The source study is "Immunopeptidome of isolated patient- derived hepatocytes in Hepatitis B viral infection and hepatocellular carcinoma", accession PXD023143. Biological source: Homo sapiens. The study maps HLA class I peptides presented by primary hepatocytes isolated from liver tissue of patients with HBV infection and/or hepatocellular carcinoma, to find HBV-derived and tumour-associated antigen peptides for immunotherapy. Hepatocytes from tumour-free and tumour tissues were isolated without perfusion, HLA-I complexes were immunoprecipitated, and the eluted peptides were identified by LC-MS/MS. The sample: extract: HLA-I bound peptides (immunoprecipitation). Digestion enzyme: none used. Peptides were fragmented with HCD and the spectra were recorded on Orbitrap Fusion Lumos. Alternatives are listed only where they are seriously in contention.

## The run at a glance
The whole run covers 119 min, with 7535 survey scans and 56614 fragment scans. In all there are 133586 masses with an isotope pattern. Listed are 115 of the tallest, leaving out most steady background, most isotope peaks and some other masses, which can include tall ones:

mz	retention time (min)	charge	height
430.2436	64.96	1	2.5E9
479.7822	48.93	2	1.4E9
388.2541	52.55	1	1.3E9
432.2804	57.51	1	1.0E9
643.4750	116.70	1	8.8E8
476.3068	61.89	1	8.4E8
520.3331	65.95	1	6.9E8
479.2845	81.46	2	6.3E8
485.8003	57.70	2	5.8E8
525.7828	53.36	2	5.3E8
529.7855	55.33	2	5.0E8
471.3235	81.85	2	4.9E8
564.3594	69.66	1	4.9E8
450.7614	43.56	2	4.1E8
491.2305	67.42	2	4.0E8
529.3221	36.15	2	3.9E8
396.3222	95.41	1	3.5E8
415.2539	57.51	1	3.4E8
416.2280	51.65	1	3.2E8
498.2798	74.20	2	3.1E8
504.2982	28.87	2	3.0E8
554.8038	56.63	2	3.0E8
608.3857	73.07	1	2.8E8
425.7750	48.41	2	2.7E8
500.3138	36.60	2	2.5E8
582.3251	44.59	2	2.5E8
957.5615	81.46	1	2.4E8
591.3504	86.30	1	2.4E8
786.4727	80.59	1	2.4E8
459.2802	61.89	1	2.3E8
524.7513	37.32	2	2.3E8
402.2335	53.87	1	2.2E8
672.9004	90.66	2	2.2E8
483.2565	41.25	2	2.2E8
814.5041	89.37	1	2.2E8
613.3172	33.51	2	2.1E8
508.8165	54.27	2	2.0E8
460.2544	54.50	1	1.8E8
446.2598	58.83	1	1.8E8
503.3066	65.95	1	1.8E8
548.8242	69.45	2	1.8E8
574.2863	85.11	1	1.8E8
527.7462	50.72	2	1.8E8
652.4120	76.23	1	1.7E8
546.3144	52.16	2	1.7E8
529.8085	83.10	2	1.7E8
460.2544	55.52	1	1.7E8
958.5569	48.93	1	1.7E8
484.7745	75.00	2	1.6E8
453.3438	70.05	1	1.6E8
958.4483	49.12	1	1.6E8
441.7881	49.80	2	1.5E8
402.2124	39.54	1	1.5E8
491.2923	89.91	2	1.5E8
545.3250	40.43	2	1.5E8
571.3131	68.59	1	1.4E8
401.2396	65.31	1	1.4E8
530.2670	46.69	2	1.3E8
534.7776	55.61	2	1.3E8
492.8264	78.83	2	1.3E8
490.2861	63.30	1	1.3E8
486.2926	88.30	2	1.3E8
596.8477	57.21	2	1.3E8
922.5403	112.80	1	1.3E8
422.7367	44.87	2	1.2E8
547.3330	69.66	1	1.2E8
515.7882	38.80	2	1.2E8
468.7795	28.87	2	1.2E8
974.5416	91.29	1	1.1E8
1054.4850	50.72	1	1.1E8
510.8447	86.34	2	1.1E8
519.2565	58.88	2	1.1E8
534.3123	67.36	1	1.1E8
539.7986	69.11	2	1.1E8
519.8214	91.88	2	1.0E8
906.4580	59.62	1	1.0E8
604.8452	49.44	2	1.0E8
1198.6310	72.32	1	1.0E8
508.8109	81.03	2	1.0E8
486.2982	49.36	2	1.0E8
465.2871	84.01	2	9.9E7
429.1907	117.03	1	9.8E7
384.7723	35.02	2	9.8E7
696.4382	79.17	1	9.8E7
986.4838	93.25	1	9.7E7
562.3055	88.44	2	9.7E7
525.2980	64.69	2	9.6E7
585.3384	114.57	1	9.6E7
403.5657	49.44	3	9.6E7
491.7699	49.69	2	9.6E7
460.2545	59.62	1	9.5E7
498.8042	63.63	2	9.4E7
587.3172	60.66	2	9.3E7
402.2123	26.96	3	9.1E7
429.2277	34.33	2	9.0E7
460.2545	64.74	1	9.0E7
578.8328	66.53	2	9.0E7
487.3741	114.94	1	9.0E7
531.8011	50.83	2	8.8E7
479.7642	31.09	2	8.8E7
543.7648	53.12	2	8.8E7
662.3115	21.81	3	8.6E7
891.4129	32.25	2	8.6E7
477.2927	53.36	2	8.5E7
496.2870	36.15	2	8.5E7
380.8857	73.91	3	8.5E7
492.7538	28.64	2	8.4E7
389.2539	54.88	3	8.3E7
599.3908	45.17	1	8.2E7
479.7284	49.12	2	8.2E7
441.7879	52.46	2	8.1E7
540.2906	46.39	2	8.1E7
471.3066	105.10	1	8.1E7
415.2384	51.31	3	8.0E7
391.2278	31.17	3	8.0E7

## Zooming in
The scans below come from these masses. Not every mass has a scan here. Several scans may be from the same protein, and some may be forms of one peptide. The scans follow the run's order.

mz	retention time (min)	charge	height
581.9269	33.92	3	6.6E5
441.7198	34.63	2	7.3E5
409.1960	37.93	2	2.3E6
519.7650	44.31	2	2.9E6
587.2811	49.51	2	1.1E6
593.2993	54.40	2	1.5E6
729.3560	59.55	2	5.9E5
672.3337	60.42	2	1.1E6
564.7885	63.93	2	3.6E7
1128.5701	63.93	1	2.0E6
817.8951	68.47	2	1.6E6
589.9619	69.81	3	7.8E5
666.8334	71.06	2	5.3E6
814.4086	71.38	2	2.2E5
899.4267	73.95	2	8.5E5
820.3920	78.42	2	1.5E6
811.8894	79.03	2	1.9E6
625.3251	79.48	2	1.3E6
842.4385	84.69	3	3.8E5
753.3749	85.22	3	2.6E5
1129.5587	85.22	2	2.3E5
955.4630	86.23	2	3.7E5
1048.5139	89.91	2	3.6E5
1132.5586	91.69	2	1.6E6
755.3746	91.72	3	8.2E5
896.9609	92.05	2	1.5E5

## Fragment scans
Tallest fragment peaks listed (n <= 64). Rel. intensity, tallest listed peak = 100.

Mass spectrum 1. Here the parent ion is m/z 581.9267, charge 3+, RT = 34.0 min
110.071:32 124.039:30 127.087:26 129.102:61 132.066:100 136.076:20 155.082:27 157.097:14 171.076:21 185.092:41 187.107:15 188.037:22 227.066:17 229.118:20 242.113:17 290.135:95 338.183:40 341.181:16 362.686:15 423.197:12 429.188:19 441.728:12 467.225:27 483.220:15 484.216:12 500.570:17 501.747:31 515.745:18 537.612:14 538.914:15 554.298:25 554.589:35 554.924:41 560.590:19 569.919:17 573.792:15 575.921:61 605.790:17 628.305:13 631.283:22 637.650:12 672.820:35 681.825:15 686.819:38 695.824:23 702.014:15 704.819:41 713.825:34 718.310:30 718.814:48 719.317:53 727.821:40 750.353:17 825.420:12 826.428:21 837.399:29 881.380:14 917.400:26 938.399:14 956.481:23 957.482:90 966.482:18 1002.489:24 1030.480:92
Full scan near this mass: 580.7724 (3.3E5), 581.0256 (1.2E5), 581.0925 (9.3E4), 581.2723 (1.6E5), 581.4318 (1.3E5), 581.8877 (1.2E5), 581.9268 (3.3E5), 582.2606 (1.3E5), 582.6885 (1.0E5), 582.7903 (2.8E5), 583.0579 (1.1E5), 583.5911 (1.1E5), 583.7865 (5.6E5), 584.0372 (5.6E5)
Proposed peptide: EDGTKM(ox)KGYSFGHPSS
Est. probability: 90%
Protein: Carbamoyl-phosphate synthase [ammonia], mitochondrial (CPS1, P31327)
Marked peaks: {"290.135": "y_3", "484.216": "y_5", "631.283": "y_6", "718.310": "y_7", "881.380": "y_8", "938.399": "y_9", "750.353": "y_14++", "500.570": "y_14+++", "538.914": "y_15+++", "727.821": "b_13++", "227.066": "b_2-H2O", "423.197": "b_8-H2O++", "718.814": "b_13-H2O++", "560.590": "precursor-CH4SO+++", "575.921": "precursor-H2O+++", "429.188": "int. SFGH", "110.071": "imm(H)", "136.076": "imm(Y)", "719.317": "b_13-H2O++ isotope"}

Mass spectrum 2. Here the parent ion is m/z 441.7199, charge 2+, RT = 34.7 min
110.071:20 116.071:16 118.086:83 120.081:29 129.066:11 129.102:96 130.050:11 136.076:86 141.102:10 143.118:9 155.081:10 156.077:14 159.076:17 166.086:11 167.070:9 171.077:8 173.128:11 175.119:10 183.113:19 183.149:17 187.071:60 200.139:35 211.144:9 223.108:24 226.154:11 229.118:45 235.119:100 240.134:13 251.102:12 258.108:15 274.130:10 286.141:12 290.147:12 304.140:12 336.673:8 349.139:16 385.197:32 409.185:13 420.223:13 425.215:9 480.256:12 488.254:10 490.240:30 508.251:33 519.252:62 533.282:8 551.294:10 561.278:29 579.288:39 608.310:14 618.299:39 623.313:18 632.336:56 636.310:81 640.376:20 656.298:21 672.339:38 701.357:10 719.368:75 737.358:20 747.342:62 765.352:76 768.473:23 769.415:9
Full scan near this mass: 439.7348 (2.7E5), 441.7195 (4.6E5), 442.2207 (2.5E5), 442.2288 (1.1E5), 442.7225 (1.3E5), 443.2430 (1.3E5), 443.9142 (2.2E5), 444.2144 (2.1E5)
Proposed peptide: HPSSVAGEV
Est. probability: 99%
Protein: Carbamoyl-phosphate synthase [ammonia], mitochondrial (CPS1, P31327)
Marked peaks: {"118.086": "y_1", "235.119": "b_2", "409.185": "b_4", "508.251": "b_5", "579.288": "b_6", "290.147": "b_6++", "636.310": "b_7", "765.352": "b_8", "229.118": "y_2-H2O", "286.141": "y_3-H2O", "304.140": "b_3-H2O", "490.240": "b_5-H2O", "618.299": "b_7-H2O", "747.342": "b_8-H2O", "480.256": "a_5", "551.294": "a_6", "608.310": "a_7", "737.358": "a_8", "258.108": "int. AGE", "110.071": "imm(H)"}

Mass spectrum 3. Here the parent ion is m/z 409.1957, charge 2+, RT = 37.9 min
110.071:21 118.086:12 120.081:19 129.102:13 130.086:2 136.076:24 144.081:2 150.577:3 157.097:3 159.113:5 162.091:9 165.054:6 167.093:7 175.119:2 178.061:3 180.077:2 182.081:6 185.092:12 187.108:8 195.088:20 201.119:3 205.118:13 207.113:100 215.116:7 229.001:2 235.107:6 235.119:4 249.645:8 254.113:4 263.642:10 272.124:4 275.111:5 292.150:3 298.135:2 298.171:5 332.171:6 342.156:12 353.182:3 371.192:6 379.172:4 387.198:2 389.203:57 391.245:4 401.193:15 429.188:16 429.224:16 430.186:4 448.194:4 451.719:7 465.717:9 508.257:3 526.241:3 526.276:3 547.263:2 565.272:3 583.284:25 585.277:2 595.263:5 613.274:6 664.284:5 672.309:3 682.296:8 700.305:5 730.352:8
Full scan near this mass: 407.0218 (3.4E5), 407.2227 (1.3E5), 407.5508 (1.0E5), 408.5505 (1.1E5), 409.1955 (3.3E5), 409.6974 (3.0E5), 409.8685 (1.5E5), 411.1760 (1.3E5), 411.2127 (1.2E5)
Proposed peptide: SFGHPSSV
Est. probability: 99%
Protein: Carbamoyl-phosphate synthase [ammonia], mitochondrial (CPS1, P31327)
Marked peaks: {"118.086": "y_1", "205.118": "y_2", "292.150": "y_3", "389.203": "y_4", "583.284": "y_6", "730.352": "y_7", "235.107": "b_2", "429.188": "b_4", "526.241": "b_5", "613.274": "b_6", "700.305": "b_7", "187.108": "y_2-H2O", "371.192": "y_4-H2O", "565.272": "y_6-H2O", "595.263": "b_6-H2O", "298.135": "b_6-H2O++", "682.296": "b_7-H2O", "207.113": "a_2", "401.193": "a_4", "585.277": "a_6", "672.309": "a_7", "157.097": "int. PS-CO", "167.093": "int. GH-CO", "185.092": "int. PS", "195.088": "int. GH", "235.119": "int. HP", "254.113": "int. PSS-H2O", "272.124": "int. PSS", "342.156": "int. FGH", "379.172": "int. GHPS", "110.071": "imm(H)", "120.081": "imm(F)"}

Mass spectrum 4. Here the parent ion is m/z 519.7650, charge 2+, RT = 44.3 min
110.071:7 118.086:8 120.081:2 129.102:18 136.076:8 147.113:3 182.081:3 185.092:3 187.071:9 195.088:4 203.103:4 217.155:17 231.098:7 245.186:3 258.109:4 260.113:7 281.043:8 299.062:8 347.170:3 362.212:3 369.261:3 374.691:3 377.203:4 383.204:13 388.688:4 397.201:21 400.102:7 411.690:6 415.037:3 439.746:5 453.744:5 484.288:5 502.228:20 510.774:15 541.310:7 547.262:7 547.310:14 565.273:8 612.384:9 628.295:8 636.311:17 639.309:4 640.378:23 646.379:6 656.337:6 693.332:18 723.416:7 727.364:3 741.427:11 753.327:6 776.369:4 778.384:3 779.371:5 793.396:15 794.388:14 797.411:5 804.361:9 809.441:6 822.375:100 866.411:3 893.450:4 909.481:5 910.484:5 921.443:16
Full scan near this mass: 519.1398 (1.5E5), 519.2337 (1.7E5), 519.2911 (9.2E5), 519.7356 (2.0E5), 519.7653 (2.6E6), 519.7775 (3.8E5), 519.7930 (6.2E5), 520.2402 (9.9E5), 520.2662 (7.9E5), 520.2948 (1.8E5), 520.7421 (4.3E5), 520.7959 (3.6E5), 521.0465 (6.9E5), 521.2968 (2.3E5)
Relative to scan 2, this peptide measures about 156.09 Da heavier. Recurring here: scan 2's y_1. Shifted by that mass: that scan's b_4 to 565.273 (b_6 here), b_8 to 921.443 (b_10 here).
Proposed peptide: GHPSSVAGEVV
Est. probability: 99%
Protein: Carbamoyl-phosphate synthase [ammonia], mitochondrial (CPS1, P31327)
Marked peaks: {"118.086": "y_1", "217.155": "y_2", "195.088": "b_2", "565.273": "b_6", "636.311": "b_7", "693.332": "b_8", "347.170": "b_8++", "822.375": "b_9", "411.690": "b_9++", "921.443": "b_10", "547.262": "b_6-H2O", "804.361": "b_9-H2O", "893.450": "a_10", "258.109": "int. AGE", "110.071": "imm(H)"}
Another precursor seems to contribute: QTYVGITEK (2+), giving y_1 147.113, y_3 377.203, y_5 547.310, y_6 646.379, y_7 809.441, y_8 910.484

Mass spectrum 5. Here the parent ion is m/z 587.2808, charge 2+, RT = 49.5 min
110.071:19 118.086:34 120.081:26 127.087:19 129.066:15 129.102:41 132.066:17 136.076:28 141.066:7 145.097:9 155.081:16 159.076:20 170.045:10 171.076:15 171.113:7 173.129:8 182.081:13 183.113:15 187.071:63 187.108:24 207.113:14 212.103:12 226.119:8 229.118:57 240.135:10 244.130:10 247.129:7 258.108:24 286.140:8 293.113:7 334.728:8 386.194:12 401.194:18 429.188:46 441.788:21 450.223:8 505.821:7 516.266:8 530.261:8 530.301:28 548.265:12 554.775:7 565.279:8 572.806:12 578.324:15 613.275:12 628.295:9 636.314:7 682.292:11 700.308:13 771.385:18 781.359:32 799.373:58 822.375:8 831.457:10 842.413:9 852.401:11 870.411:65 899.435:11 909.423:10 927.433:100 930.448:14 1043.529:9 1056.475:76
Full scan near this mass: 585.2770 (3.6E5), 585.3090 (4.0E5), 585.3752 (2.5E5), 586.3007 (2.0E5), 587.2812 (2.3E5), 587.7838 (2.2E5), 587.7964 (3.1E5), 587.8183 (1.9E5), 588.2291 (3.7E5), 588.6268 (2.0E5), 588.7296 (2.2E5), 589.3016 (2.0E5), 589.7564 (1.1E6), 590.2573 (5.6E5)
Compared with scan 2, the neutral mass is about 291.12 Da heavier. Shared peaks include scan 2's y_1. Shifted by that mass: scan 2's b_4 to 700.308 (b_7 here), b_5 to 799.373 (b_8 here), b_6 to 870.411 (b_9 here), b_7 to 927.433 (b_10 here), b_8 to 1056.475 (b_11 here).
Proposed peptide: SFGHPSSVAGEV
Est. probability: 99%
Protein: Carbamoyl-phosphate synthase [ammonia], mitochondrial (CPS1, P31327)
Marked peaks: {"118.086": "y_1", "247.129": "y_2", "429.188": "b_4", "613.275": "b_6", "700.308": "b_7", "799.373": "b_8", "870.411": "b_9", "927.433": "b_10", "1056.475": "b_11", "229.118": "y_2-H2O", "286.140": "y_3-H2O", "682.292": "b_7-H2O", "781.359": "b_8-H2O", "852.401": "b_9-H2O", "909.423": "b_10-H2O", "207.113": "a_2", "401.194": "a_4", "842.413": "a_9", "899.435": "a_10", "129.066": "int. AG", "159.076": "int. GE-CO", "171.113": "int. VA", "187.071": "int. GE", "187.108": "int. SV", "258.108": "int. AGE", "110.071": "imm(H)", "120.081": "imm(F)"}

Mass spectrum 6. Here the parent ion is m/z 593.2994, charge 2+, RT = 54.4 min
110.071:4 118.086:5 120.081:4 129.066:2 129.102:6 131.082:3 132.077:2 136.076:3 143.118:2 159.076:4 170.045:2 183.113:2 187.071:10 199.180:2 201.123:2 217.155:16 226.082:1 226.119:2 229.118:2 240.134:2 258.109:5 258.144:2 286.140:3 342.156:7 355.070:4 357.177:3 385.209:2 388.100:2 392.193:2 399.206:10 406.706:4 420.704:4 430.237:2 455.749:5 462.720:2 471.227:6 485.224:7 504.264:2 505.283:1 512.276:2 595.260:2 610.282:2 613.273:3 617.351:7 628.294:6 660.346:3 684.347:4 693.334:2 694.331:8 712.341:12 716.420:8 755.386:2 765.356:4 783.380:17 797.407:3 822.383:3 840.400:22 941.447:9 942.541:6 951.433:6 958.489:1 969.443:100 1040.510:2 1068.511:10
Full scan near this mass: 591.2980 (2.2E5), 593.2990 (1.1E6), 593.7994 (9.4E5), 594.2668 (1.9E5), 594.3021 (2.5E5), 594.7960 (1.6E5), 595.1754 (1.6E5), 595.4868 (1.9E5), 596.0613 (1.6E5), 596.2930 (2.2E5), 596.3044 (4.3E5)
Compared with scan 4, the neutral mass is about 147.07 Da heavier. The peaks in common include scan 4's y_1 and y_2. Shifted by that mass, divided by the ion's charge: that scan's b_2 to 342.156 (b_3 here), b_6 to 712.341 (b_7 here), b_7 to 783.380 (b_8 here), b_8 to 840.400 (b_9 here), b_8++ to 420.704 (b_9++ here).
Proposed peptide: FGHPSSVAGEVV
Est. probability: 98%
Protein: Carbamoyl-phosphate synthase [ammonia], mitochondrial (CPS1, P31327)
Marked peaks: {"118.086": "y_1", "217.155": "y_2", "342.156": "b_3", "613.273": "b_6", "712.341": "b_7", "783.380": "b_8", "392.193": "b_8++", "840.400": "b_9", "420.704": "b_9++", "969.443": "b_10", "485.224": "b_10++", "1068.511": "b_11", "385.209": "y_4-H2O", "595.260": "b_6-H2O", "694.331": "b_7-H2O", "822.383": "b_9-H2O", "951.433": "b_10-H2O", "684.347": "a_7", "755.386": "a_8", "941.447": "a_10", "1040.510": "a_11", "129.066": "int. AG", "159.076": "int. GE-CO", "187.071": "int. GE", "201.123": "int. EV-CO", "229.118": "int. EV", "240.134": "int. SVA-H2O", "258.109": "int. AGE", "258.144": "int. SVA", "286.140": "int. GEV", "357.177": "int. VAGE", "110.071": "imm(H)", "120.081": "imm(F)"}

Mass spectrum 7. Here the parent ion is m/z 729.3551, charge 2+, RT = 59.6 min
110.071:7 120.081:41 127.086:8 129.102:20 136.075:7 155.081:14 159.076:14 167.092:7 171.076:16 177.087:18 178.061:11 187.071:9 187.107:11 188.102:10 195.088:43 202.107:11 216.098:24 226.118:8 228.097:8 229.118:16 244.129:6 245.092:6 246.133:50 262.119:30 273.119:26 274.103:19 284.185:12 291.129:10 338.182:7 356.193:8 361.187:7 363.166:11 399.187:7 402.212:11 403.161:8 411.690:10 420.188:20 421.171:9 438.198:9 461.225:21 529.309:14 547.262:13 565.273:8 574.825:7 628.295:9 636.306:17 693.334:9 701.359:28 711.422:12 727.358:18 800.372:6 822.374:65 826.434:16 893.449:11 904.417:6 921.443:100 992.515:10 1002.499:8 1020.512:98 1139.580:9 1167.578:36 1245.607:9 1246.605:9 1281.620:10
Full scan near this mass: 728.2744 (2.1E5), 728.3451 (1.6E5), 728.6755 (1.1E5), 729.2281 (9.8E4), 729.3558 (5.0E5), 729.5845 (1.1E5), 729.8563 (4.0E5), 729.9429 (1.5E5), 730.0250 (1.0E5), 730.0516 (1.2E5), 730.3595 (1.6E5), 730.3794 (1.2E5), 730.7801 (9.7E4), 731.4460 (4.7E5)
Against scan 4, the neutral mass is about 419.18 Da heavier. The peaks in common include scan 4's b_2, b_6, b_7, b_8, b_9, b_9++ and b_10.
Proposed peptide: GHPSSVAGEVVFNTG
Est. probability: 99%
Protein: Carbamoyl-phosphate synthase [ammonia], mitochondrial (CPS1, P31327)
Marked peaks: {"177.087": "y_2", "291.129": "y_3", "438.198": "y_4", "195.088": "b_2", "565.273": "b_6", "636.306": "b_7", "693.334": "b_8", "822.374": "b_9", "411.690": "b_9++", "921.443": "b_10", "461.225": "b_10++", "1020.512": "b_11", "1167.578": "b_12", "1281.620": "b_13", "159.076": "y_2-H2O", "273.119": "y_3-H2O", "274.103": "y_3-NH3", "420.188": "y_4-H2O", "421.171": "y_4-NH3", "1245.607": "y_13-H2O", "1246.605": "y_13-NH3", "547.262": "b_6-H2O", "1002.499": "b_11-H2O", "167.092": "a_2", "893.449": "a_10", "992.515": "a_11", "1139.580": "a_12", "187.071": "int. GE", "187.107": "int. SV", "188.102": "int. NT-CO", "216.098": "int. NT", "229.118": "int. EV", "262.119": "int. FN", "361.187": "int. VFN", "363.166": "int. FNT", "110.071": "imm(H)", "120.081": "imm(F)"}

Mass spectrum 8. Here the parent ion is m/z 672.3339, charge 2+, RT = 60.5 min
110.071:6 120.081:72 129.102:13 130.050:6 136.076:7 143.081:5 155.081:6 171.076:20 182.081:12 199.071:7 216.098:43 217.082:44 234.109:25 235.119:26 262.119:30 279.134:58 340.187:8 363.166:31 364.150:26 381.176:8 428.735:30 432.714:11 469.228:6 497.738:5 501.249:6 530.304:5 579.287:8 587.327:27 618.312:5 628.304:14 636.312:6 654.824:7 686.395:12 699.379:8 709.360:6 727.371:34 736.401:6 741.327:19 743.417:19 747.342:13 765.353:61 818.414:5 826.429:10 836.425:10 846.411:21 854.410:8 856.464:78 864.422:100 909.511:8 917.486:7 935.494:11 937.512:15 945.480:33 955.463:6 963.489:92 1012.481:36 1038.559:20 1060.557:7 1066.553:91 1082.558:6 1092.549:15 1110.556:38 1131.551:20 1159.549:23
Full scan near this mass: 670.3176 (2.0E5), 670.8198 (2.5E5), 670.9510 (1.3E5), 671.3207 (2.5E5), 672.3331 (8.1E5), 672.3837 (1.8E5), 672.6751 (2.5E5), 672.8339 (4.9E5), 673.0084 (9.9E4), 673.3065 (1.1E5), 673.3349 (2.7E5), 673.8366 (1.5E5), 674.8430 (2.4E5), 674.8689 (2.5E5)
Relative to scan 2, this peptide measures about 461.23 Da heavier. Recurring here: that scan's b_2, b_6, b_7 and b_8.
Proposed peptide: HPSSVAGEVVFNT
Est. probability: 99%
Protein: Carbamoyl-phosphate synthase [ammonia], mitochondrial (CPS1, P31327)
Marked peaks: {"234.109": "y_2", "381.176": "y_3", "235.119": "b_2", "579.287": "b_6", "636.312": "b_7", "765.353": "b_8", "864.422": "b_9", "432.714": "b_9++", "963.489": "b_10", "1110.556": "b_11", "216.098": "y_2-H2O", "217.082": "y_2-NH3", "363.166": "y_3-H2O", "364.150": "y_3-NH3", "747.342": "b_8-H2O", "846.411": "b_9-H2O", "945.480": "b_10-H2O", "1092.549": "b_11-H2O", "836.425": "a_9", "935.494": "a_10", "1082.558": "a_11", "262.119": "int. FN", "110.071": "imm(H)", "120.081": "imm(F)"}

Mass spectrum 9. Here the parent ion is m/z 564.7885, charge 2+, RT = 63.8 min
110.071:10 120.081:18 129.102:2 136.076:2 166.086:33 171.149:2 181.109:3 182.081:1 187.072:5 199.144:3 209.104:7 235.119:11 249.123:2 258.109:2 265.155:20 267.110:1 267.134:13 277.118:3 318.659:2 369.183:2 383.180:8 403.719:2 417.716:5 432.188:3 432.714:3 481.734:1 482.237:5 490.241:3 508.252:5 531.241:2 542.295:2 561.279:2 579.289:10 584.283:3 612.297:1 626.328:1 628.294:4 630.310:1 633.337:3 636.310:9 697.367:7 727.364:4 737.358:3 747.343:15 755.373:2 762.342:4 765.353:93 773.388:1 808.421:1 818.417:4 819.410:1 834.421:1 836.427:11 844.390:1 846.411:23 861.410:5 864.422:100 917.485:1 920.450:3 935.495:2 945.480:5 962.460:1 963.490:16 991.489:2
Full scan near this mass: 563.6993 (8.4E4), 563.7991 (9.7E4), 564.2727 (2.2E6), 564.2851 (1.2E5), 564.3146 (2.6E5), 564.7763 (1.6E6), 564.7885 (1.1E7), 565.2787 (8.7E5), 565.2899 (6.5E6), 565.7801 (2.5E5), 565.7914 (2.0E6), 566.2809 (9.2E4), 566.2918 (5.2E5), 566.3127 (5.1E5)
Relative to scan 8, the neutral mass is about 215.09 Da lighter. The peaks in common include scan 8's b_2, b_6, b_7, b_8, b_9, b_9++ and b_10. Shifted by that mass: scan 8's y_3 to 166.086 (y_1 here).
Proposed peptide: HPSSVAGEVVF
Est. probability: 99%
Protein: Carbamoyl-phosphate synthase [ammonia], mitochondrial (CPS1, P31327)
Marked peaks: {"166.086": "y_1", "265.155": "y_2", "235.119": "b_2", "508.252": "b_5", "579.289": "b_6", "636.310": "b_7", "318.659": "b_7++", "765.353": "b_8", "383.180": "b_8++", "864.422": "b_9", "432.714": "b_9++", "963.490": "b_10", "490.241": "b_5-H2O", "561.279": "b_6-H2O", "747.343": "b_8-H2O", "846.411": "b_9-H2O", "945.480": "b_10-H2O", "737.358": "a_8", "836.427": "a_9", "935.495": "a_10", "171.149": "int. VV-CO", "187.072": "int. GE", "199.144": "int. VV", "258.109": "int. AGE", "110.071": "imm(H)", "120.081": "imm(F)"}

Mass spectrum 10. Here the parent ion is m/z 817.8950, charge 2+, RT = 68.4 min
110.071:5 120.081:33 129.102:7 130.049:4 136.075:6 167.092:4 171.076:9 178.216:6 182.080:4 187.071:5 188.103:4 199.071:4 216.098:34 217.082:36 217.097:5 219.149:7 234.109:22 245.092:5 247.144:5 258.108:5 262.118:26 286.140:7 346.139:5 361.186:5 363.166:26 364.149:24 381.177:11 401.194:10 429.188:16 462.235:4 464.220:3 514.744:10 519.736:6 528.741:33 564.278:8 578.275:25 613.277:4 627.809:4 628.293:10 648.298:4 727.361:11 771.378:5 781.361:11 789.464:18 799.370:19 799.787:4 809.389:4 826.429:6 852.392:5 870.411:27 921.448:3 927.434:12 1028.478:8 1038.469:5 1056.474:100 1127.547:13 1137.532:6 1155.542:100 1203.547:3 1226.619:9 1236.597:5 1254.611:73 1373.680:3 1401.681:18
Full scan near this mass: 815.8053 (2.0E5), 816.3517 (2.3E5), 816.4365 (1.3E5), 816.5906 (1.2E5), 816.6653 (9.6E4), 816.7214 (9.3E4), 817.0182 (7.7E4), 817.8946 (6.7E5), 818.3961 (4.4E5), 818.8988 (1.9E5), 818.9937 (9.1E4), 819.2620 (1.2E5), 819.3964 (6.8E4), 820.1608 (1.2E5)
Relative to scan 8, this peptide measures about 291.12 Da heavier. The peaks in common include that scan's y_2 and y_3. Shifted by that mass, divided by the ion's charge: that scan's b_6 to 870.411 (b_9 here), b_7 to 927.434 (b_10 here), b_8 to 1056.474 (b_11 here), b_9 to 1155.542 (b_12 here), b_9++ to 578.275 (b_12++ here).
Proposed peptide: SFGHPSSVAGEVVFNT
Est. probability: 99%
Protein: Carbamoyl-phosphate synthase [ammonia], mitochondrial (CPS1, P31327)
Marked peaks: {"234.109": "y_2", "381.177": "y_3", "429.188": "b_4", "613.277": "b_6", "799.370": "b_8", "870.411": "b_9", "927.434": "b_10", "464.220": "b_10++", "1056.474": "b_11", "528.741": "b_11++", "1155.542": "b_12", "578.275": "b_12++", "1254.611": "b_13", "627.809": "b_13++", "1401.681": "b_14", "216.098": "y_2-H2O", "217.082": "y_2-NH3", "363.166": "y_3-H2O", "364.149": "y_3-NH3", "462.235": "y_4-H2O", "217.097": "b_2-H2O", "781.361": "b_8-H2O", "852.392": "b_9-H2O", "1038.469": "b_11-H2O", "519.736": "b_11-H2O++", "1137.532": "b_12-H2O", "1236.597": "b_13-H2O", "401.194": "a_4", "771.378": "a_8", "1028.478": "a_11", "1127.547": "a_12", "1226.619": "a_13", "1373.680": "a_14", "809.389": "precursor-NH3++", "187.071": "int. GE", "219.149": "int. VF-CO", "247.144": "int. VF", "258.108": "int. AGE", "262.118": "int. FN", "286.140": "int. GEV", "361.186": "int. VFN", "110.071": "imm(H)", "120.081": "imm(F)"}

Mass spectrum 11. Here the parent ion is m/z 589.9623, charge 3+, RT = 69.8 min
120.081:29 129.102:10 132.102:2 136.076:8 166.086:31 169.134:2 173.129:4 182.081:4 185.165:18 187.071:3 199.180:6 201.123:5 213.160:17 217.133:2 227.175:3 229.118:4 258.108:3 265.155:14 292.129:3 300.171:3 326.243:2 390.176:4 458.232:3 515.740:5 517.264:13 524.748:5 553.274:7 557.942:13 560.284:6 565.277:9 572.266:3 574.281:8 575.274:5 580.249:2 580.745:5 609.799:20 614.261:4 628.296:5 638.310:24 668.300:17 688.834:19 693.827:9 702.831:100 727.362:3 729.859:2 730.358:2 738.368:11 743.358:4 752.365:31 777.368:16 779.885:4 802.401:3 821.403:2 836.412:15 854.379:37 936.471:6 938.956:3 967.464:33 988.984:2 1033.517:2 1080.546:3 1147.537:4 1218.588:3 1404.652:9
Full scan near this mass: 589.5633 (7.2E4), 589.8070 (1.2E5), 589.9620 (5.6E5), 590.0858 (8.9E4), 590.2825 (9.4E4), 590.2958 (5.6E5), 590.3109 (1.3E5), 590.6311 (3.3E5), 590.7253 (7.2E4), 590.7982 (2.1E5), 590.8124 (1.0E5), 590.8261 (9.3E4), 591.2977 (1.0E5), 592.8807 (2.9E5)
Against scan 9, the neutral mass is about 639.30 Da heavier. Shared peaks include that scan's y_1 and y_2. Shifted by that mass, divided by the ion's charge: scan 9's b_6 to 1218.588 (b_12 here), b_7++ to 638.310 (b_13++ here), b_8 to 1404.652 (b_14 here), b_8++ to 702.831 (b_14++ here), b_9++ to 752.365 (b_15++ here).
Proposed peptide: KGYSFGHPSSVAGEVVF
Est. probability: 99%
Protein: Carbamoyl-phosphate synthase [ammonia], mitochondrial (CPS1, P31327)
Marked peaks: {"166.086": "y_1", "265.155": "y_2", "777.368": "b_7", "524.748": "b_10++", "574.281": "b_11++", "1218.588": "b_12", "609.799": "b_12++", "638.310": "b_13++", "1404.652": "b_14", "702.831": "b_14++", "752.365": "b_15++", "565.277": "b_5-H2O", "515.740": "b_10-H2O++", "693.827": "b_14-H2O++", "743.358": "b_15-H2O++", "187.071": "int. GE", "201.123": "int. EV-CO", "229.118": "int. EV", "258.108": "int. AGE", "292.129": "int. SFG", "120.081": "imm(F)", "136.076": "imm(Y)"}

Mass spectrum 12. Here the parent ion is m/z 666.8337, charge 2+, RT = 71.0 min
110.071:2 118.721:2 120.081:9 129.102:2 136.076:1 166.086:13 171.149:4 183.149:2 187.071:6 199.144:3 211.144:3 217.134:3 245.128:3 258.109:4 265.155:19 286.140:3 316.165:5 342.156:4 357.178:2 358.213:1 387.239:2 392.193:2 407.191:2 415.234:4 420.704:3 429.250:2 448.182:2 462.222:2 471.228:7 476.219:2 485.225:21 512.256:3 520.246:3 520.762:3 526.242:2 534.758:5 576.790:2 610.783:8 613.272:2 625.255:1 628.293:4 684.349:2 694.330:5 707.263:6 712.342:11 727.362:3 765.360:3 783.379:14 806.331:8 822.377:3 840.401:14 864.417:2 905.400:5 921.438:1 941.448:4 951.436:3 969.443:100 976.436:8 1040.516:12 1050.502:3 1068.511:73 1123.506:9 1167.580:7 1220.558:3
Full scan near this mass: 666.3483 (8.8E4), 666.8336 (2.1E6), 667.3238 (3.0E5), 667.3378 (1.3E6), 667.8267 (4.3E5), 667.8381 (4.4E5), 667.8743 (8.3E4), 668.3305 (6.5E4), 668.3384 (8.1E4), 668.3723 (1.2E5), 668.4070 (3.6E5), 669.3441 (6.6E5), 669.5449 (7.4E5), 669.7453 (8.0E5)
Against scan 6, this peptide measures about 147.07 Da heavier. The peaks in common include scan 6's b_7, b_8, b_8++, b_9, b_9++, b_10, b_10++ and b_11. Moved by the same mass: that scan's y_1 to 265.155 (y_2 here).
Proposed peptide: FGHPSSVAGEVVF
Est. probability: 99%
Protein: Carbamoyl-phosphate synthase [ammonia], mitochondrial (CPS1, P31327)
Marked peaks: {"166.086": "y_1", "265.155": "y_2", "342.156": "b_3", "526.242": "b_5", "613.272": "b_6", "712.342": "b_7", "783.379": "b_8", "392.193": "b_8++", "840.401": "b_9", "420.704": "b_9++", "969.443": "b_10", "485.225": "b_10++", "1068.511": "b_11", "534.758": "b_11++", "1167.580": "b_12", "694.330": "b_7-H2O", "951.436": "b_10-H2O", "476.219": "b_10-H2O++", "1050.502": "b_11-H2O", "684.349": "a_7", "941.448": "a_10", "1040.516": "a_11", "171.149": "int. VV-CO", "187.071": "int. GE", "199.144": "int. VV", "258.109": "int. AGE", "286.140": "int. GEV", "357.178": "int. VAGE", "110.071": "imm(H)", "120.081": "imm(F)"}

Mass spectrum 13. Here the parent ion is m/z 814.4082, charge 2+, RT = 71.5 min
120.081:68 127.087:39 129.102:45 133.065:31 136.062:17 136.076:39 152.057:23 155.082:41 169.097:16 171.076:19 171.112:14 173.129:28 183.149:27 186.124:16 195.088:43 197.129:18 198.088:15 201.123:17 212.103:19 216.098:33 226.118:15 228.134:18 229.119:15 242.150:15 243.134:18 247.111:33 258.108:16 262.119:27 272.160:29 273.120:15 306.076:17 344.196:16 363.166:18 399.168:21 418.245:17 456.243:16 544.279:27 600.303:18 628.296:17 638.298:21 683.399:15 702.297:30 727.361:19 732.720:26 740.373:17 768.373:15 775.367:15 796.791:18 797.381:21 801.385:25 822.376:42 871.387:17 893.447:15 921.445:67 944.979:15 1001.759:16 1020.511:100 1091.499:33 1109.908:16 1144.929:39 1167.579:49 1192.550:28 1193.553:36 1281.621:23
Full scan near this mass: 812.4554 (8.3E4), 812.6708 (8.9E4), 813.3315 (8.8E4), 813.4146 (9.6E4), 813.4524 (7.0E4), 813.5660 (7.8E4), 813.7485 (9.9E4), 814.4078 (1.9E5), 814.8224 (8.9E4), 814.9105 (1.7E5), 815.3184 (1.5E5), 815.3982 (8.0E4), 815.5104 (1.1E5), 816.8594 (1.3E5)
Relative to scan 7, this peptide measures about 170.11 Da heavier. Shared peaks include that scan's b_2, b_9, b_10, b_11, b_12 and b_13.
Proposed peptide: GHPSSVAGEVVFNTGLG
Est. probability: 90%
Protein: Carbamoyl-phosphate synthase [ammonia], mitochondrial (CPS1, P31327)
Marked peaks: {"195.088": "b_2", "822.376": "b_9", "921.445": "b_10", "1020.511": "b_11", "1167.579": "b_12", "1281.621": "b_13", "171.112": "y_2-H2O", "228.134": "y_3-H2O", "768.373": "b_16-NH3++", "893.447": "a_10", "258.108": "int. AGE", "272.160": "int. TGL", "273.120": "int. NTG", "363.166": "int. FNT", "120.081": "imm(F)"}

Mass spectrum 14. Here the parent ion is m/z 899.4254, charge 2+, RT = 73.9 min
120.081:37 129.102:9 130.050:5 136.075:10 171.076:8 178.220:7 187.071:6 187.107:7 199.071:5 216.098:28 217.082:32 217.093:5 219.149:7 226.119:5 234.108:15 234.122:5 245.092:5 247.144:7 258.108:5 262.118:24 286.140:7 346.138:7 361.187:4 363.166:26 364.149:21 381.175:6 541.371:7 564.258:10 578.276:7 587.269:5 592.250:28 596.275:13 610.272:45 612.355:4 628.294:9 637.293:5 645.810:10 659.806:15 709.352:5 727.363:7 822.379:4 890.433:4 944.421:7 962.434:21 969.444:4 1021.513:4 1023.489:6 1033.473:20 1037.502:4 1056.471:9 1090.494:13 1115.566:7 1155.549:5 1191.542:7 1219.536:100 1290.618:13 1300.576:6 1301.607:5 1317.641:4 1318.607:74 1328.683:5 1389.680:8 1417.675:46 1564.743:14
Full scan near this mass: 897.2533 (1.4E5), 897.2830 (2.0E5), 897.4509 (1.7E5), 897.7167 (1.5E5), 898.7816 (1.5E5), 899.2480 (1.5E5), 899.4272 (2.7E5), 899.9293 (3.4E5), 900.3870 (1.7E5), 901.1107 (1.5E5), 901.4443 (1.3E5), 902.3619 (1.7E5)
Relative to scan 10, the neutral mass is about 163.06 Da heavier. Shared peaks include scan 10's y_2 and y_3. Shifted by that mass: scan 10's b_4 to 592.250 (b_5 here), b_8 to 962.434 (b_9 here), b_9 to 1033.473 (b_10 here), b_10 to 1090.494 (b_11 here), b_11 to 1219.536 (b_12 here).
Proposed peptide: YSFGHPSSVAGEVVFNT
Est. probability: 99%
Protein: Carbamoyl-phosphate synthase [ammonia], mitochondrial (CPS1, P31327)
Marked peaks: {"234.108": "y_2", "381.175": "y_3", "592.250": "b_5", "962.434": "b_9", "1033.473": "b_10", "1090.494": "b_11", "1219.536": "b_12", "610.272": "b_12++", "1318.607": "b_13", "659.806": "b_13++", "1417.675": "b_14", "1564.743": "b_15", "216.098": "y_2-H2O", "217.082": "y_2-NH3", "363.166": "y_3-H2O", "364.149": "y_3-NH3", "944.421": "b_9-H2O", "564.258": "a_5", "1191.542": "a_12", "1290.618": "a_13", "1389.680": "a_14", "187.071": "int. GE", "187.107": "int. SV", "219.149": "int. VF-CO", "234.122": "int. FN-CO", "247.144": "int. VF", "258.108": "int. AGE", "262.118": "int. FN", "286.140": "int. GEV", "361.187": "int. VFN", "120.081": "imm(F)", "136.075": "imm(Y)"}

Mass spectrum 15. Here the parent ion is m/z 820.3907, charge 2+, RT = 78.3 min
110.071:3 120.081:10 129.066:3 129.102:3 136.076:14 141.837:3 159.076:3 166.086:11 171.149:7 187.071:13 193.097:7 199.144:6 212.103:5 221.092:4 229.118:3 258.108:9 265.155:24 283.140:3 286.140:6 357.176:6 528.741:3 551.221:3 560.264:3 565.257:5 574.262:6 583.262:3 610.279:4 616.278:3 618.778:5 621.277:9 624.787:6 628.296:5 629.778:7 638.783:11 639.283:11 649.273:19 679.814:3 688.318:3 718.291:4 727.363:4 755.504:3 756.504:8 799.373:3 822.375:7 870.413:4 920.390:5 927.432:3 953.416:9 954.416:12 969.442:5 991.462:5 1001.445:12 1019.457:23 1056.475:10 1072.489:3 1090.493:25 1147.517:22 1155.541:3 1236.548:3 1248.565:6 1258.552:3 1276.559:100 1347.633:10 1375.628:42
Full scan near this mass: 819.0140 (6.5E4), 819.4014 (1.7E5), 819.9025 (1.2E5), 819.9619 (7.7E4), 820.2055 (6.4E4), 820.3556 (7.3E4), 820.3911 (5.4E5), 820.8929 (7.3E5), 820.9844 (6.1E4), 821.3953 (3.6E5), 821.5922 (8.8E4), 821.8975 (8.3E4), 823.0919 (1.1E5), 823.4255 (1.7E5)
Against scan 11, the neutral mass is about 128.10 Da lighter. Shared peaks include that scan's y_1 and y_2. Moved by the same mass, divided by the ion's charge: scan 11's b_7 to 649.273 (b_6 here), b_12 to 1090.493 (b_11 here), b_13++ to 574.262 (b_12++ here), b_14 to 1276.559 (b_13 here), b_14++ to 638.783 (b_13++ here).
Proposed peptide: GYSFGHPSSVAGEVVF
Est. probability: 99%
Protein: Carbamoyl-phosphate synthase [ammonia], mitochondrial (CPS1, P31327)
Marked peaks: {"166.086": "y_1", "265.155": "y_2", "221.092": "b_2", "649.273": "b_6", "920.390": "b_9", "1019.457": "b_10", "1090.493": "b_11", "1147.517": "b_12", "574.262": "b_12++", "1276.559": "b_13", "638.783": "b_13++", "1375.628": "b_14", "688.318": "b_14++", "1001.445": "b_10-H2O", "1072.489": "b_11-H2O", "565.257": "b_12-H2O++", "1258.552": "b_13-H2O", "629.778": "b_13-H2O++", "193.097": "a_2", "621.277": "a_6", "991.462": "a_10", "1248.565": "a_13", "1347.633": "a_14", "129.066": "int. AG", "159.076": "int. GE-CO", "171.149": "int. VV-CO", "187.071": "int. GE", "199.144": "int. VV", "229.118": "int. EV", "258.108": "int. AGE", "286.140": "int. GEV", "357.176": "int. VAGE", "110.071": "imm(H)", "120.081": "imm(F)", "136.076": "imm(Y)", "639.283": "b_13++ isotope"}

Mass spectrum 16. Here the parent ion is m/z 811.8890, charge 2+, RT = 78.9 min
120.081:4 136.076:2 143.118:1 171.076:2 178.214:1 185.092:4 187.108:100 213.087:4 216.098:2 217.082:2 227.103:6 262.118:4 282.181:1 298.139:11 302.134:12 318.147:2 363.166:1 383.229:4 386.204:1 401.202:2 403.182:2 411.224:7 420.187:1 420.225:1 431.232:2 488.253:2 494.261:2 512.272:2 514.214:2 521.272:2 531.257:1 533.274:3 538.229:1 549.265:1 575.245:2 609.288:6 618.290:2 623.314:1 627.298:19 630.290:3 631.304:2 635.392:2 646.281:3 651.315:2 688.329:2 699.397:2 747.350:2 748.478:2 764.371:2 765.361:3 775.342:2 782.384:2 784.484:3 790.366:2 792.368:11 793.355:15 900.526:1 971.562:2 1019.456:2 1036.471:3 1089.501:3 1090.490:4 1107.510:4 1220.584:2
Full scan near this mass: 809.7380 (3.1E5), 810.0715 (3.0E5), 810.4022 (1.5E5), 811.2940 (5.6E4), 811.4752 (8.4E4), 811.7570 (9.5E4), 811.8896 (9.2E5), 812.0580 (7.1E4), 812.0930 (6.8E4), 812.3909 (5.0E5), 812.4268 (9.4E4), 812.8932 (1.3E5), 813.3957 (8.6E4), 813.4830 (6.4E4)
Proposed peptide: FNTGLGGYPEAITDPA
Est. probability: 99%
Protein: Carbamoyl-phosphate synthase [ammonia], mitochondrial (CPS1, P31327)
Marked peaks: {"187.108": "y_2", "302.134": "y_3", "403.182": "y_4", "262.118": "b_2", "363.166": "b_3", "420.187": "b_4", "533.274": "b_5", "1036.471": "b_10", "1107.510": "b_11", "1220.584": "b_12", "630.290": "b_7-NH3", "792.368": "b_8-H2O", "793.355": "b_8-NH3", "1089.501": "b_11-H2O", "185.092": "int. DP-CO", "213.087": "int. DP", "216.098": "int. NT", "217.082": "int. TD", "227.103": "int. PE", "298.139": "int. PEA", "318.147": "int. GYP", "386.204": "int. NTGL", "401.202": "int. AITD", "411.224": "int. PEAI", "512.272": "int. PEAIT", "627.298": "int. PEAITD", "120.081": "imm(F)", "136.076": "imm(Y)"}

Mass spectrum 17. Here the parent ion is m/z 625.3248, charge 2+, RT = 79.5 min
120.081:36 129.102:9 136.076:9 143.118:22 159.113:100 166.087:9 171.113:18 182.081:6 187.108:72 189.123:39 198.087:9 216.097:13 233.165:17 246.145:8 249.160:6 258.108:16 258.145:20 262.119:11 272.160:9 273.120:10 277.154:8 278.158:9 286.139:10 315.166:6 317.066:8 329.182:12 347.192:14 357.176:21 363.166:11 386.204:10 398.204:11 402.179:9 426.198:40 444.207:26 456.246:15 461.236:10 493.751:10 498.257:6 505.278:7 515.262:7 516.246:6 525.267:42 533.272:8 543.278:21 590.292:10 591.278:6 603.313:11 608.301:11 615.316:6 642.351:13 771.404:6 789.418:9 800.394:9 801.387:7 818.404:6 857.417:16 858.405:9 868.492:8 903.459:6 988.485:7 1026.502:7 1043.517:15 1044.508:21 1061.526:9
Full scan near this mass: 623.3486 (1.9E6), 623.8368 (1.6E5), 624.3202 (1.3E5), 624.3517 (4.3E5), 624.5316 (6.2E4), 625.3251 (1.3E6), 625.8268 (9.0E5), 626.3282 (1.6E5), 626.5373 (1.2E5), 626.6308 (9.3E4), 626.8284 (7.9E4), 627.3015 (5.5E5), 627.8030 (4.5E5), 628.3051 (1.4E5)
Against scan 13, the neutral mass is about 378.17 Da lighter. Moved by the same mass: that scan's b_9 to 444.207 (b_5 here), b_10 to 543.278 (b_6 here), b_11 to 642.351 (b_7 here), b_12 to 789.418 (b_8 here), b_13 to 903.459 (b_9 here).
Proposed peptide: SVAGEVVFNTGLG
Est. probability: 99%
Protein: Carbamoyl-phosphate synthase [ammonia], mitochondrial (CPS1, P31327)
Marked peaks: {"189.123": "y_2", "246.145": "y_3", "347.192": "y_4", "461.236": "y_5", "608.301": "y_6", "187.108": "b_2", "258.145": "b_3", "315.166": "b_4", "444.207": "b_5", "543.278": "b_6", "642.351": "b_7", "789.418": "b_8", "903.459": "b_9", "1061.526": "b_11", "171.113": "y_2-H2O", "329.182": "y_4-H2O", "590.292": "y_6-H2O", "591.278": "y_6-NH3", "426.198": "b_5-H2O", "525.267": "b_6-H2O", "771.404": "b_8-H2O", "1043.517": "b_11-H2O", "1044.508": "b_11-NH3", "159.113": "a_2", "198.087": "int. NT-H2O", "216.097": "int. NT", "258.108": "int. AGE", "262.119": "int. FN", "272.160": "int. TGL", "273.120": "int. NTG", "286.139": "int. GEV", "357.176": "int. VAGE", "363.166": "int. FNT", "386.204": "int. NTGL", "120.081": "imm(F)"}

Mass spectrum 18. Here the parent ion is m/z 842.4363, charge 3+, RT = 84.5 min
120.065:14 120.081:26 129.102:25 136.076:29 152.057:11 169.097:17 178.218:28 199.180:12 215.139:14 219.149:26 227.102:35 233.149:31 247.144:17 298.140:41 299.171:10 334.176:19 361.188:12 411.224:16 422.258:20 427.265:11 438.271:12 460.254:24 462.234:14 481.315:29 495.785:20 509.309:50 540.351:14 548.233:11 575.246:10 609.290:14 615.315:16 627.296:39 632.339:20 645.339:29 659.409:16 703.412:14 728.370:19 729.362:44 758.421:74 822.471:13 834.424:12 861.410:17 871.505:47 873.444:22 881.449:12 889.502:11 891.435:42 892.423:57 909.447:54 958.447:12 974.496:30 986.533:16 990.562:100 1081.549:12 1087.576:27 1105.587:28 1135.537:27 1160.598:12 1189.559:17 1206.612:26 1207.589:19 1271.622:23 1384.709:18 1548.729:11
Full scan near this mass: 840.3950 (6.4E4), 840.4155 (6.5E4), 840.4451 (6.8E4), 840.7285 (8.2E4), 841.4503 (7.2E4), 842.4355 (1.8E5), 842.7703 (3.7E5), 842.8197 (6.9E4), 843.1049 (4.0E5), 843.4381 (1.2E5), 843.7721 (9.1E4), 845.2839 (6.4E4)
Proposed peptide: VFNTGLGGYPEAITDPAYKGQILT
Est. probability: 99%
Protein: Carbamoyl-phosphate synthase [ammonia], mitochondrial (CPS1, P31327)
Marked peaks: {"120.065": "y_1", "233.149": "y_2", "659.409": "y_6", "822.471": "y_7", "990.562": "y_9", "495.785": "y_9++", "1105.587": "y_10", "247.144": "b_2", "361.188": "b_3", "462.234": "b_4", "632.339": "b_6", "909.447": "b_9", "1135.537": "b_11", "215.139": "y_2-H2O", "1087.576": "y_10-H2O", "881.449": "y_16-H2O++", "615.315": "b_6-NH3", "728.370": "b_8-H2O", "729.362": "b_8-NH3", "891.435": "b_9-H2O", "892.423": "b_9-NH3", "1189.559": "b_12-NH3", "219.149": "a_2", "169.097": "int. PA", "227.102": "int. PE", "298.140": "int. PEA", "299.171": "int. GQI", "411.224": "int. PEAI", "427.265": "int. KGQI", "460.254": "int. PAYK", "627.296": "int. PEAITD", "645.339": "int. PAYKGQ", "120.081": "imm(F)", "136.076": "imm(Y)"}

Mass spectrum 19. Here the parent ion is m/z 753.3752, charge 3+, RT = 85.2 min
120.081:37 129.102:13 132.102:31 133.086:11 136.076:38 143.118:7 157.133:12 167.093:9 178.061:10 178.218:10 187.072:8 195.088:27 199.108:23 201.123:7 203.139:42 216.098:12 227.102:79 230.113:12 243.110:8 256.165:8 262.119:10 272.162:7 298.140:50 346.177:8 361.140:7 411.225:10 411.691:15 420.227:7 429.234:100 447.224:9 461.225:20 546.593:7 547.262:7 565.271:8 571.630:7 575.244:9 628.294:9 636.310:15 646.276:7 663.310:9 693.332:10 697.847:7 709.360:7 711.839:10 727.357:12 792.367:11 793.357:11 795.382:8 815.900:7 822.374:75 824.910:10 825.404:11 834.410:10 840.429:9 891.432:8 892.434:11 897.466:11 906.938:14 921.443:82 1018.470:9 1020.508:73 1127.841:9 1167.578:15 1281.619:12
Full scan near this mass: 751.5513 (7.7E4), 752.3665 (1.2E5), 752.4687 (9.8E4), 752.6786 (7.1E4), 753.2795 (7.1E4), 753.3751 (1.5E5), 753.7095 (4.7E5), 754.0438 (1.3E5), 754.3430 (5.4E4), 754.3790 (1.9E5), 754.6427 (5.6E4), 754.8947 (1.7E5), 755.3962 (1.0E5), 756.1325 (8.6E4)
Compared with scan 13, the neutral mass is about 630.30 Da heavier. The peaks in common include that scan's b_2, b_9, b_10, b_11, b_12 and b_13.
Proposed peptide: GHPSSVAGEVVFNTGLGGYPEAI
Est. probability: 99%
Protein: Carbamoyl-phosphate synthase [ammonia], mitochondrial (CPS1, P31327)
Marked peaks: {"132.102": "y_1", "203.139": "y_2", "429.234": "y_4", "195.088": "b_2", "565.271": "b_6", "636.310": "b_7", "693.332": "b_8", "822.374": "b_9", "411.691": "b_9++", "921.443": "b_10", "461.225": "b_10++", "1020.508": "b_11", "1167.578": "b_12", "1281.619": "b_13", "411.225": "y_4-H2O", "547.262": "b_6-H2O", "711.839": "b_15-NH3++", "824.910": "b_18-H2O++", "825.404": "b_18-NH3++", "906.938": "b_19-NH3++", "167.093": "a_2", "187.072": "int. GE", "199.108": "int. PE-CO", "216.098": "int. NT", "227.102": "int. PE", "262.119": "int. FN", "272.162": "int. TGL", "298.140": "int. PEA", "120.081": "imm(F)", "136.076": "imm(Y)"}

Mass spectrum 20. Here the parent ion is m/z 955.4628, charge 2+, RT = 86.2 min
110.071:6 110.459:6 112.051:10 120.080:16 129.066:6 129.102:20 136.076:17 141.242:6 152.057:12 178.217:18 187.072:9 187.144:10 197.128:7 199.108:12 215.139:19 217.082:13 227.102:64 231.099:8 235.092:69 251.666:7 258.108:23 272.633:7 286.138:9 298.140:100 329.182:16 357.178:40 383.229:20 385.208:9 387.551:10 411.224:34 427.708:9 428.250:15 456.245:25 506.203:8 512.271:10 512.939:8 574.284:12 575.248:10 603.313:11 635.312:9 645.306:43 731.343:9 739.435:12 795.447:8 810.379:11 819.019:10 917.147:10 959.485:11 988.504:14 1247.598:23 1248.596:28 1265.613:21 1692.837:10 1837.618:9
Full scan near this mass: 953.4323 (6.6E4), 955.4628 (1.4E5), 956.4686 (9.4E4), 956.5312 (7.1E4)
Proposed peptide: AGEVVFNTGLGGYPEAITD
Est. probability: 90%
Protein: Carbamoyl-phosphate synthase [ammonia], mitochondrial (CPS1, P31327)
Marked peaks: {"235.092": "y_2", "645.306": "y_6", "129.066": "b_2", "258.108": "b_3", "357.178": "b_4", "456.245": "b_5", "603.313": "b_6", "988.504": "b_10", "1265.613": "b_13", "217.082": "y_2-H2O", "1247.598": "b_13-H2O", "1248.596": "b_13-NH3", "329.182": "a_4", "428.250": "a_5", "286.138": "int. GEV", "298.140": "int. PEA", "385.208": "int. GEVV", "411.224": "int. PEAI", "512.271": "int. PEAIT", "120.080": "imm(F)", "136.076": "imm(Y)"}

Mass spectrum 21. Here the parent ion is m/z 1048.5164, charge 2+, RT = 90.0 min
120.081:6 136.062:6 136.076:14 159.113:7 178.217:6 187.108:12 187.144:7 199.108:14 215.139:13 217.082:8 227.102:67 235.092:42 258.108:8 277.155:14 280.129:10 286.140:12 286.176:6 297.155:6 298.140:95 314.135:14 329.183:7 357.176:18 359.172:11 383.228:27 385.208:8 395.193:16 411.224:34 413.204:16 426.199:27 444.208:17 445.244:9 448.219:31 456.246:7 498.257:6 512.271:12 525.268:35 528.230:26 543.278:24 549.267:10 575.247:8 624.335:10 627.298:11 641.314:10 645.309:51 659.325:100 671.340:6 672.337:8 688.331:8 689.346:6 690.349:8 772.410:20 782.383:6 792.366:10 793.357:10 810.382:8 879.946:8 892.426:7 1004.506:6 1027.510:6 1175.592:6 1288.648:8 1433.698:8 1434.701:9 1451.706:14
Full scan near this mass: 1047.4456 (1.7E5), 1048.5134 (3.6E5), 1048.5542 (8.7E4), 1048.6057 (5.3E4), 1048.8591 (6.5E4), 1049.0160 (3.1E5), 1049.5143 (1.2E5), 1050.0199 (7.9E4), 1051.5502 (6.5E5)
Compared with scan 20, this peptide measures about 186.11 Da heavier. Recurring here: that scan's y_2 and y_6. Shifted by that mass: that scan's b_3 to 444.208 (b_5 here), b_4 to 543.278 (b_6 here), b_13 to 1451.706 (b_15 here).
Proposed peptide: SVAGEVVFNTGLGGYPEAITD
Est. probability: 90%
Protein: Carbamoyl-phosphate synthase [ammonia], mitochondrial (CPS1, P31327)
Marked peaks: {"235.092": "y_2", "645.309": "y_6", "187.108": "b_2", "444.208": "b_5", "543.278": "b_6", "1004.506": "b_10", "1288.648": "b_14", "1451.706": "b_15", "217.082": "y_2-H2O", "627.298": "y_6-H2O", "297.155": "b_4-H2O", "426.199": "b_5-H2O", "525.268": "b_6-H2O", "624.335": "b_7-H2O", "1433.698": "b_15-H2O", "1434.701": "b_15-NH3", "159.113": "a_2", "258.108": "int. AGE", "280.129": "int. PEA-H2O", "286.140": "int. GEV", "286.176": "int. AIT", "298.140": "int. PEA", "329.183": "int. TGLG", "357.176": "int. VAGE", "385.208": "int. GEVV", "411.224": "int. PEAI", "512.271": "int. PEAIT", "120.081": "imm(F)", "136.076": "imm(Y)"}

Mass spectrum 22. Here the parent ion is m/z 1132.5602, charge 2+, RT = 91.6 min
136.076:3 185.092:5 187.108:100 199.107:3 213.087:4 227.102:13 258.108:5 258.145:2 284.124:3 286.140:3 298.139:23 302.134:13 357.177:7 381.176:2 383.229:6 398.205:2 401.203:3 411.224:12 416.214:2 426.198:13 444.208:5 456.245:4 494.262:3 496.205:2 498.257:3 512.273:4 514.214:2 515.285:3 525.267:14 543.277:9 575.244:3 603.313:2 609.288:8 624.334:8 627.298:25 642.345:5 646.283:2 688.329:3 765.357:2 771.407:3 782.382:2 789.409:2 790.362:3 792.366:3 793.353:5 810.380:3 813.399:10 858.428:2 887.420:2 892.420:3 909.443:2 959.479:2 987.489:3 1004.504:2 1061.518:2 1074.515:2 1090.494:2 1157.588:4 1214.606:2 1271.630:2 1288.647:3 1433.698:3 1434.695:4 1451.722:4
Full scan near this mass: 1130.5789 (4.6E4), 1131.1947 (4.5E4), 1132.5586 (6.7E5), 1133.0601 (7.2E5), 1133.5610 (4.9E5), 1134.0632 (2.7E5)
Relative to scan 21, the neutral mass is about 168.09 Da heavier. The peaks in common include that scan's b_2, b_5, b_6, b_10, b_14 and b_15. Shifted by that mass: scan 21's y_6 to 813.399 (y_8 here).
Proposed peptide: SVAGEVVFNTGLGGYPEAITDPA
Est. probability: 99%
Protein: Carbamoyl-phosphate synthase [ammonia], mitochondrial (CPS1, P31327)
Marked peaks: {"302.134": "y_3", "813.399": "y_8", "187.108": "b_2", "258.145": "b_3", "444.208": "b_5", "543.277": "b_6", "642.345": "b_7", "789.409": "b_8", "1004.504": "b_10", "1061.518": "b_11", "1288.647": "b_14", "1451.722": "b_15", "284.124": "y_3-H2O", "498.257": "y_5-H2O", "426.198": "b_5-H2O", "525.267": "b_6-H2O", "624.334": "b_7-H2O", "771.407": "b_8-H2O", "1157.588": "b_12-NH3", "1214.606": "b_13-NH3", "1271.630": "b_14-NH3", "1433.698": "b_15-H2O", "1434.695": "b_15-NH3", "416.214": "a_5", "515.285": "a_6", "185.092": "int. DP-CO", "199.107": "int. PE-CO", "213.087": "int. DP", "227.102": "int. PE", "258.108": "int. AGE", "286.140": "int. GEV", "298.139": "int. PEA", "357.177": "int. VAGE", "401.203": "int. AITD", "411.224": "int. PEAI", "512.273": "int. PEAIT", "627.298": "int. PEAITD", "136.076": "imm(Y)"}

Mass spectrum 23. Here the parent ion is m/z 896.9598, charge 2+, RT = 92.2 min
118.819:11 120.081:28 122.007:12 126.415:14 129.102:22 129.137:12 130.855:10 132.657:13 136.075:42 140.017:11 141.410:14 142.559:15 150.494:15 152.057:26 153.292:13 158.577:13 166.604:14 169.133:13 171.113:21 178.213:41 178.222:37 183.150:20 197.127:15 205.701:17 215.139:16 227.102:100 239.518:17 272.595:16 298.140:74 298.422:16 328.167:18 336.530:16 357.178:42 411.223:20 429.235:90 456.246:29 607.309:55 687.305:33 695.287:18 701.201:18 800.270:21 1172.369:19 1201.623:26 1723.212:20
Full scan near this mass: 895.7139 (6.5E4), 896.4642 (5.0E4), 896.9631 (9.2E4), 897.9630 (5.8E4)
Relative to scan 19, the neutral mass is about 465.20 Da lighter. The peaks in common include scan 19's y_4. Moved by the same mass: scan 19's b_7 to 171.113 (b_2 here), b_9 to 357.178 (b_4 here), b_10 to 456.246 (b_5 here).
Proposed peptide: VAGEVVFNTGLGGYPEAI
Est. probability: 90%
Protein: Carbamoyl-phosphate synthase [ammonia], mitochondrial (CPS1, P31327)
Marked peaks: {"429.235": "y_4", "171.113": "b_2", "357.178": "b_4", "456.246": "b_5", "1201.623": "b_13", "411.223": "y_4-H2O", "298.140": "int. PEA", "120.081": "imm(F)", "136.075": "imm(Y)"}

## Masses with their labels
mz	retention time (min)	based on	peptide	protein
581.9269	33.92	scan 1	EDGTKM(ox)KGYSFGHPSS	CPS1
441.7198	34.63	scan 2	HPSSVAGEV	CPS1
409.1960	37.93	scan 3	SFGHPSSV	CPS1
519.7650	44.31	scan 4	GHPSSVAGEVV	CPS1
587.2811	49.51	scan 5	SFGHPSSVAGEV	CPS1
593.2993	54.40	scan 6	FGHPSSVAGEVV	CPS1
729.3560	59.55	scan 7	GHPSSVAGEVVFNTG	CPS1
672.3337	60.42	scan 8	HPSSVAGEVVFNT	CPS1
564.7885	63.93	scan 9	HPSSVAGEVVF	CPS1
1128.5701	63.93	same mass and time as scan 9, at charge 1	HPSSVAGEVVF	CPS1
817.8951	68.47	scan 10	SFGHPSSVAGEVVFNT	CPS1
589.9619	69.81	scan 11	KGYSFGHPSSVAGEVVF	CPS1
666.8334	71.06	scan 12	FGHPSSVAGEVVF	CPS1
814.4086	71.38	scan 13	GHPSSVAGEVVFNTGLG	CPS1
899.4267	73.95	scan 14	YSFGHPSSVAGEVVFNT	CPS1
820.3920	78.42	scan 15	GYSFGHPSSVAGEVVF	CPS1
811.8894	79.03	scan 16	FNTGLGGYPEAITDPA	CPS1
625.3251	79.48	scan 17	SVAGEVVFNTGLG	CPS1
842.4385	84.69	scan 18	VFNTGLGGYPEAITDPAYKGQILT	CPS1
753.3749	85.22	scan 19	GHPSSVAGEVVFNTGLGGYPEAI	CPS1
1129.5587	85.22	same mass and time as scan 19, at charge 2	GHPSSVAGEVVFNTGLGGYPEAI	CPS1
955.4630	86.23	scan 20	AGEVVFNTGLGGYPEAITD	CPS1
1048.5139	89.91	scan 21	SVAGEVVFNTGLGGYPEAITD	CPS1
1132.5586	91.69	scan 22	SVAGEVVFNTGLGGYPEAITDPA	CPS1
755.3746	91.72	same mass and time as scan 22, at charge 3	SVAGEVVFNTGLGGYPEAITDPA	CPS1
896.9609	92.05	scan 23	VAGEVVFNTGLGGYPEAI	CPS1

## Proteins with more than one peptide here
- Scans 1, 2, 3, 4, 5, 6, 7, 8, 9, 10, 11, 12, 13, 14, 15, 16, 17, 18, 19, 20, 21, 22 and 23: 23 peptides of Carbamoyl-phosphate synthase [ammonia], mitochondrial (CPS1, P31327). These scans cover residues 51-95 of its 1500 residues.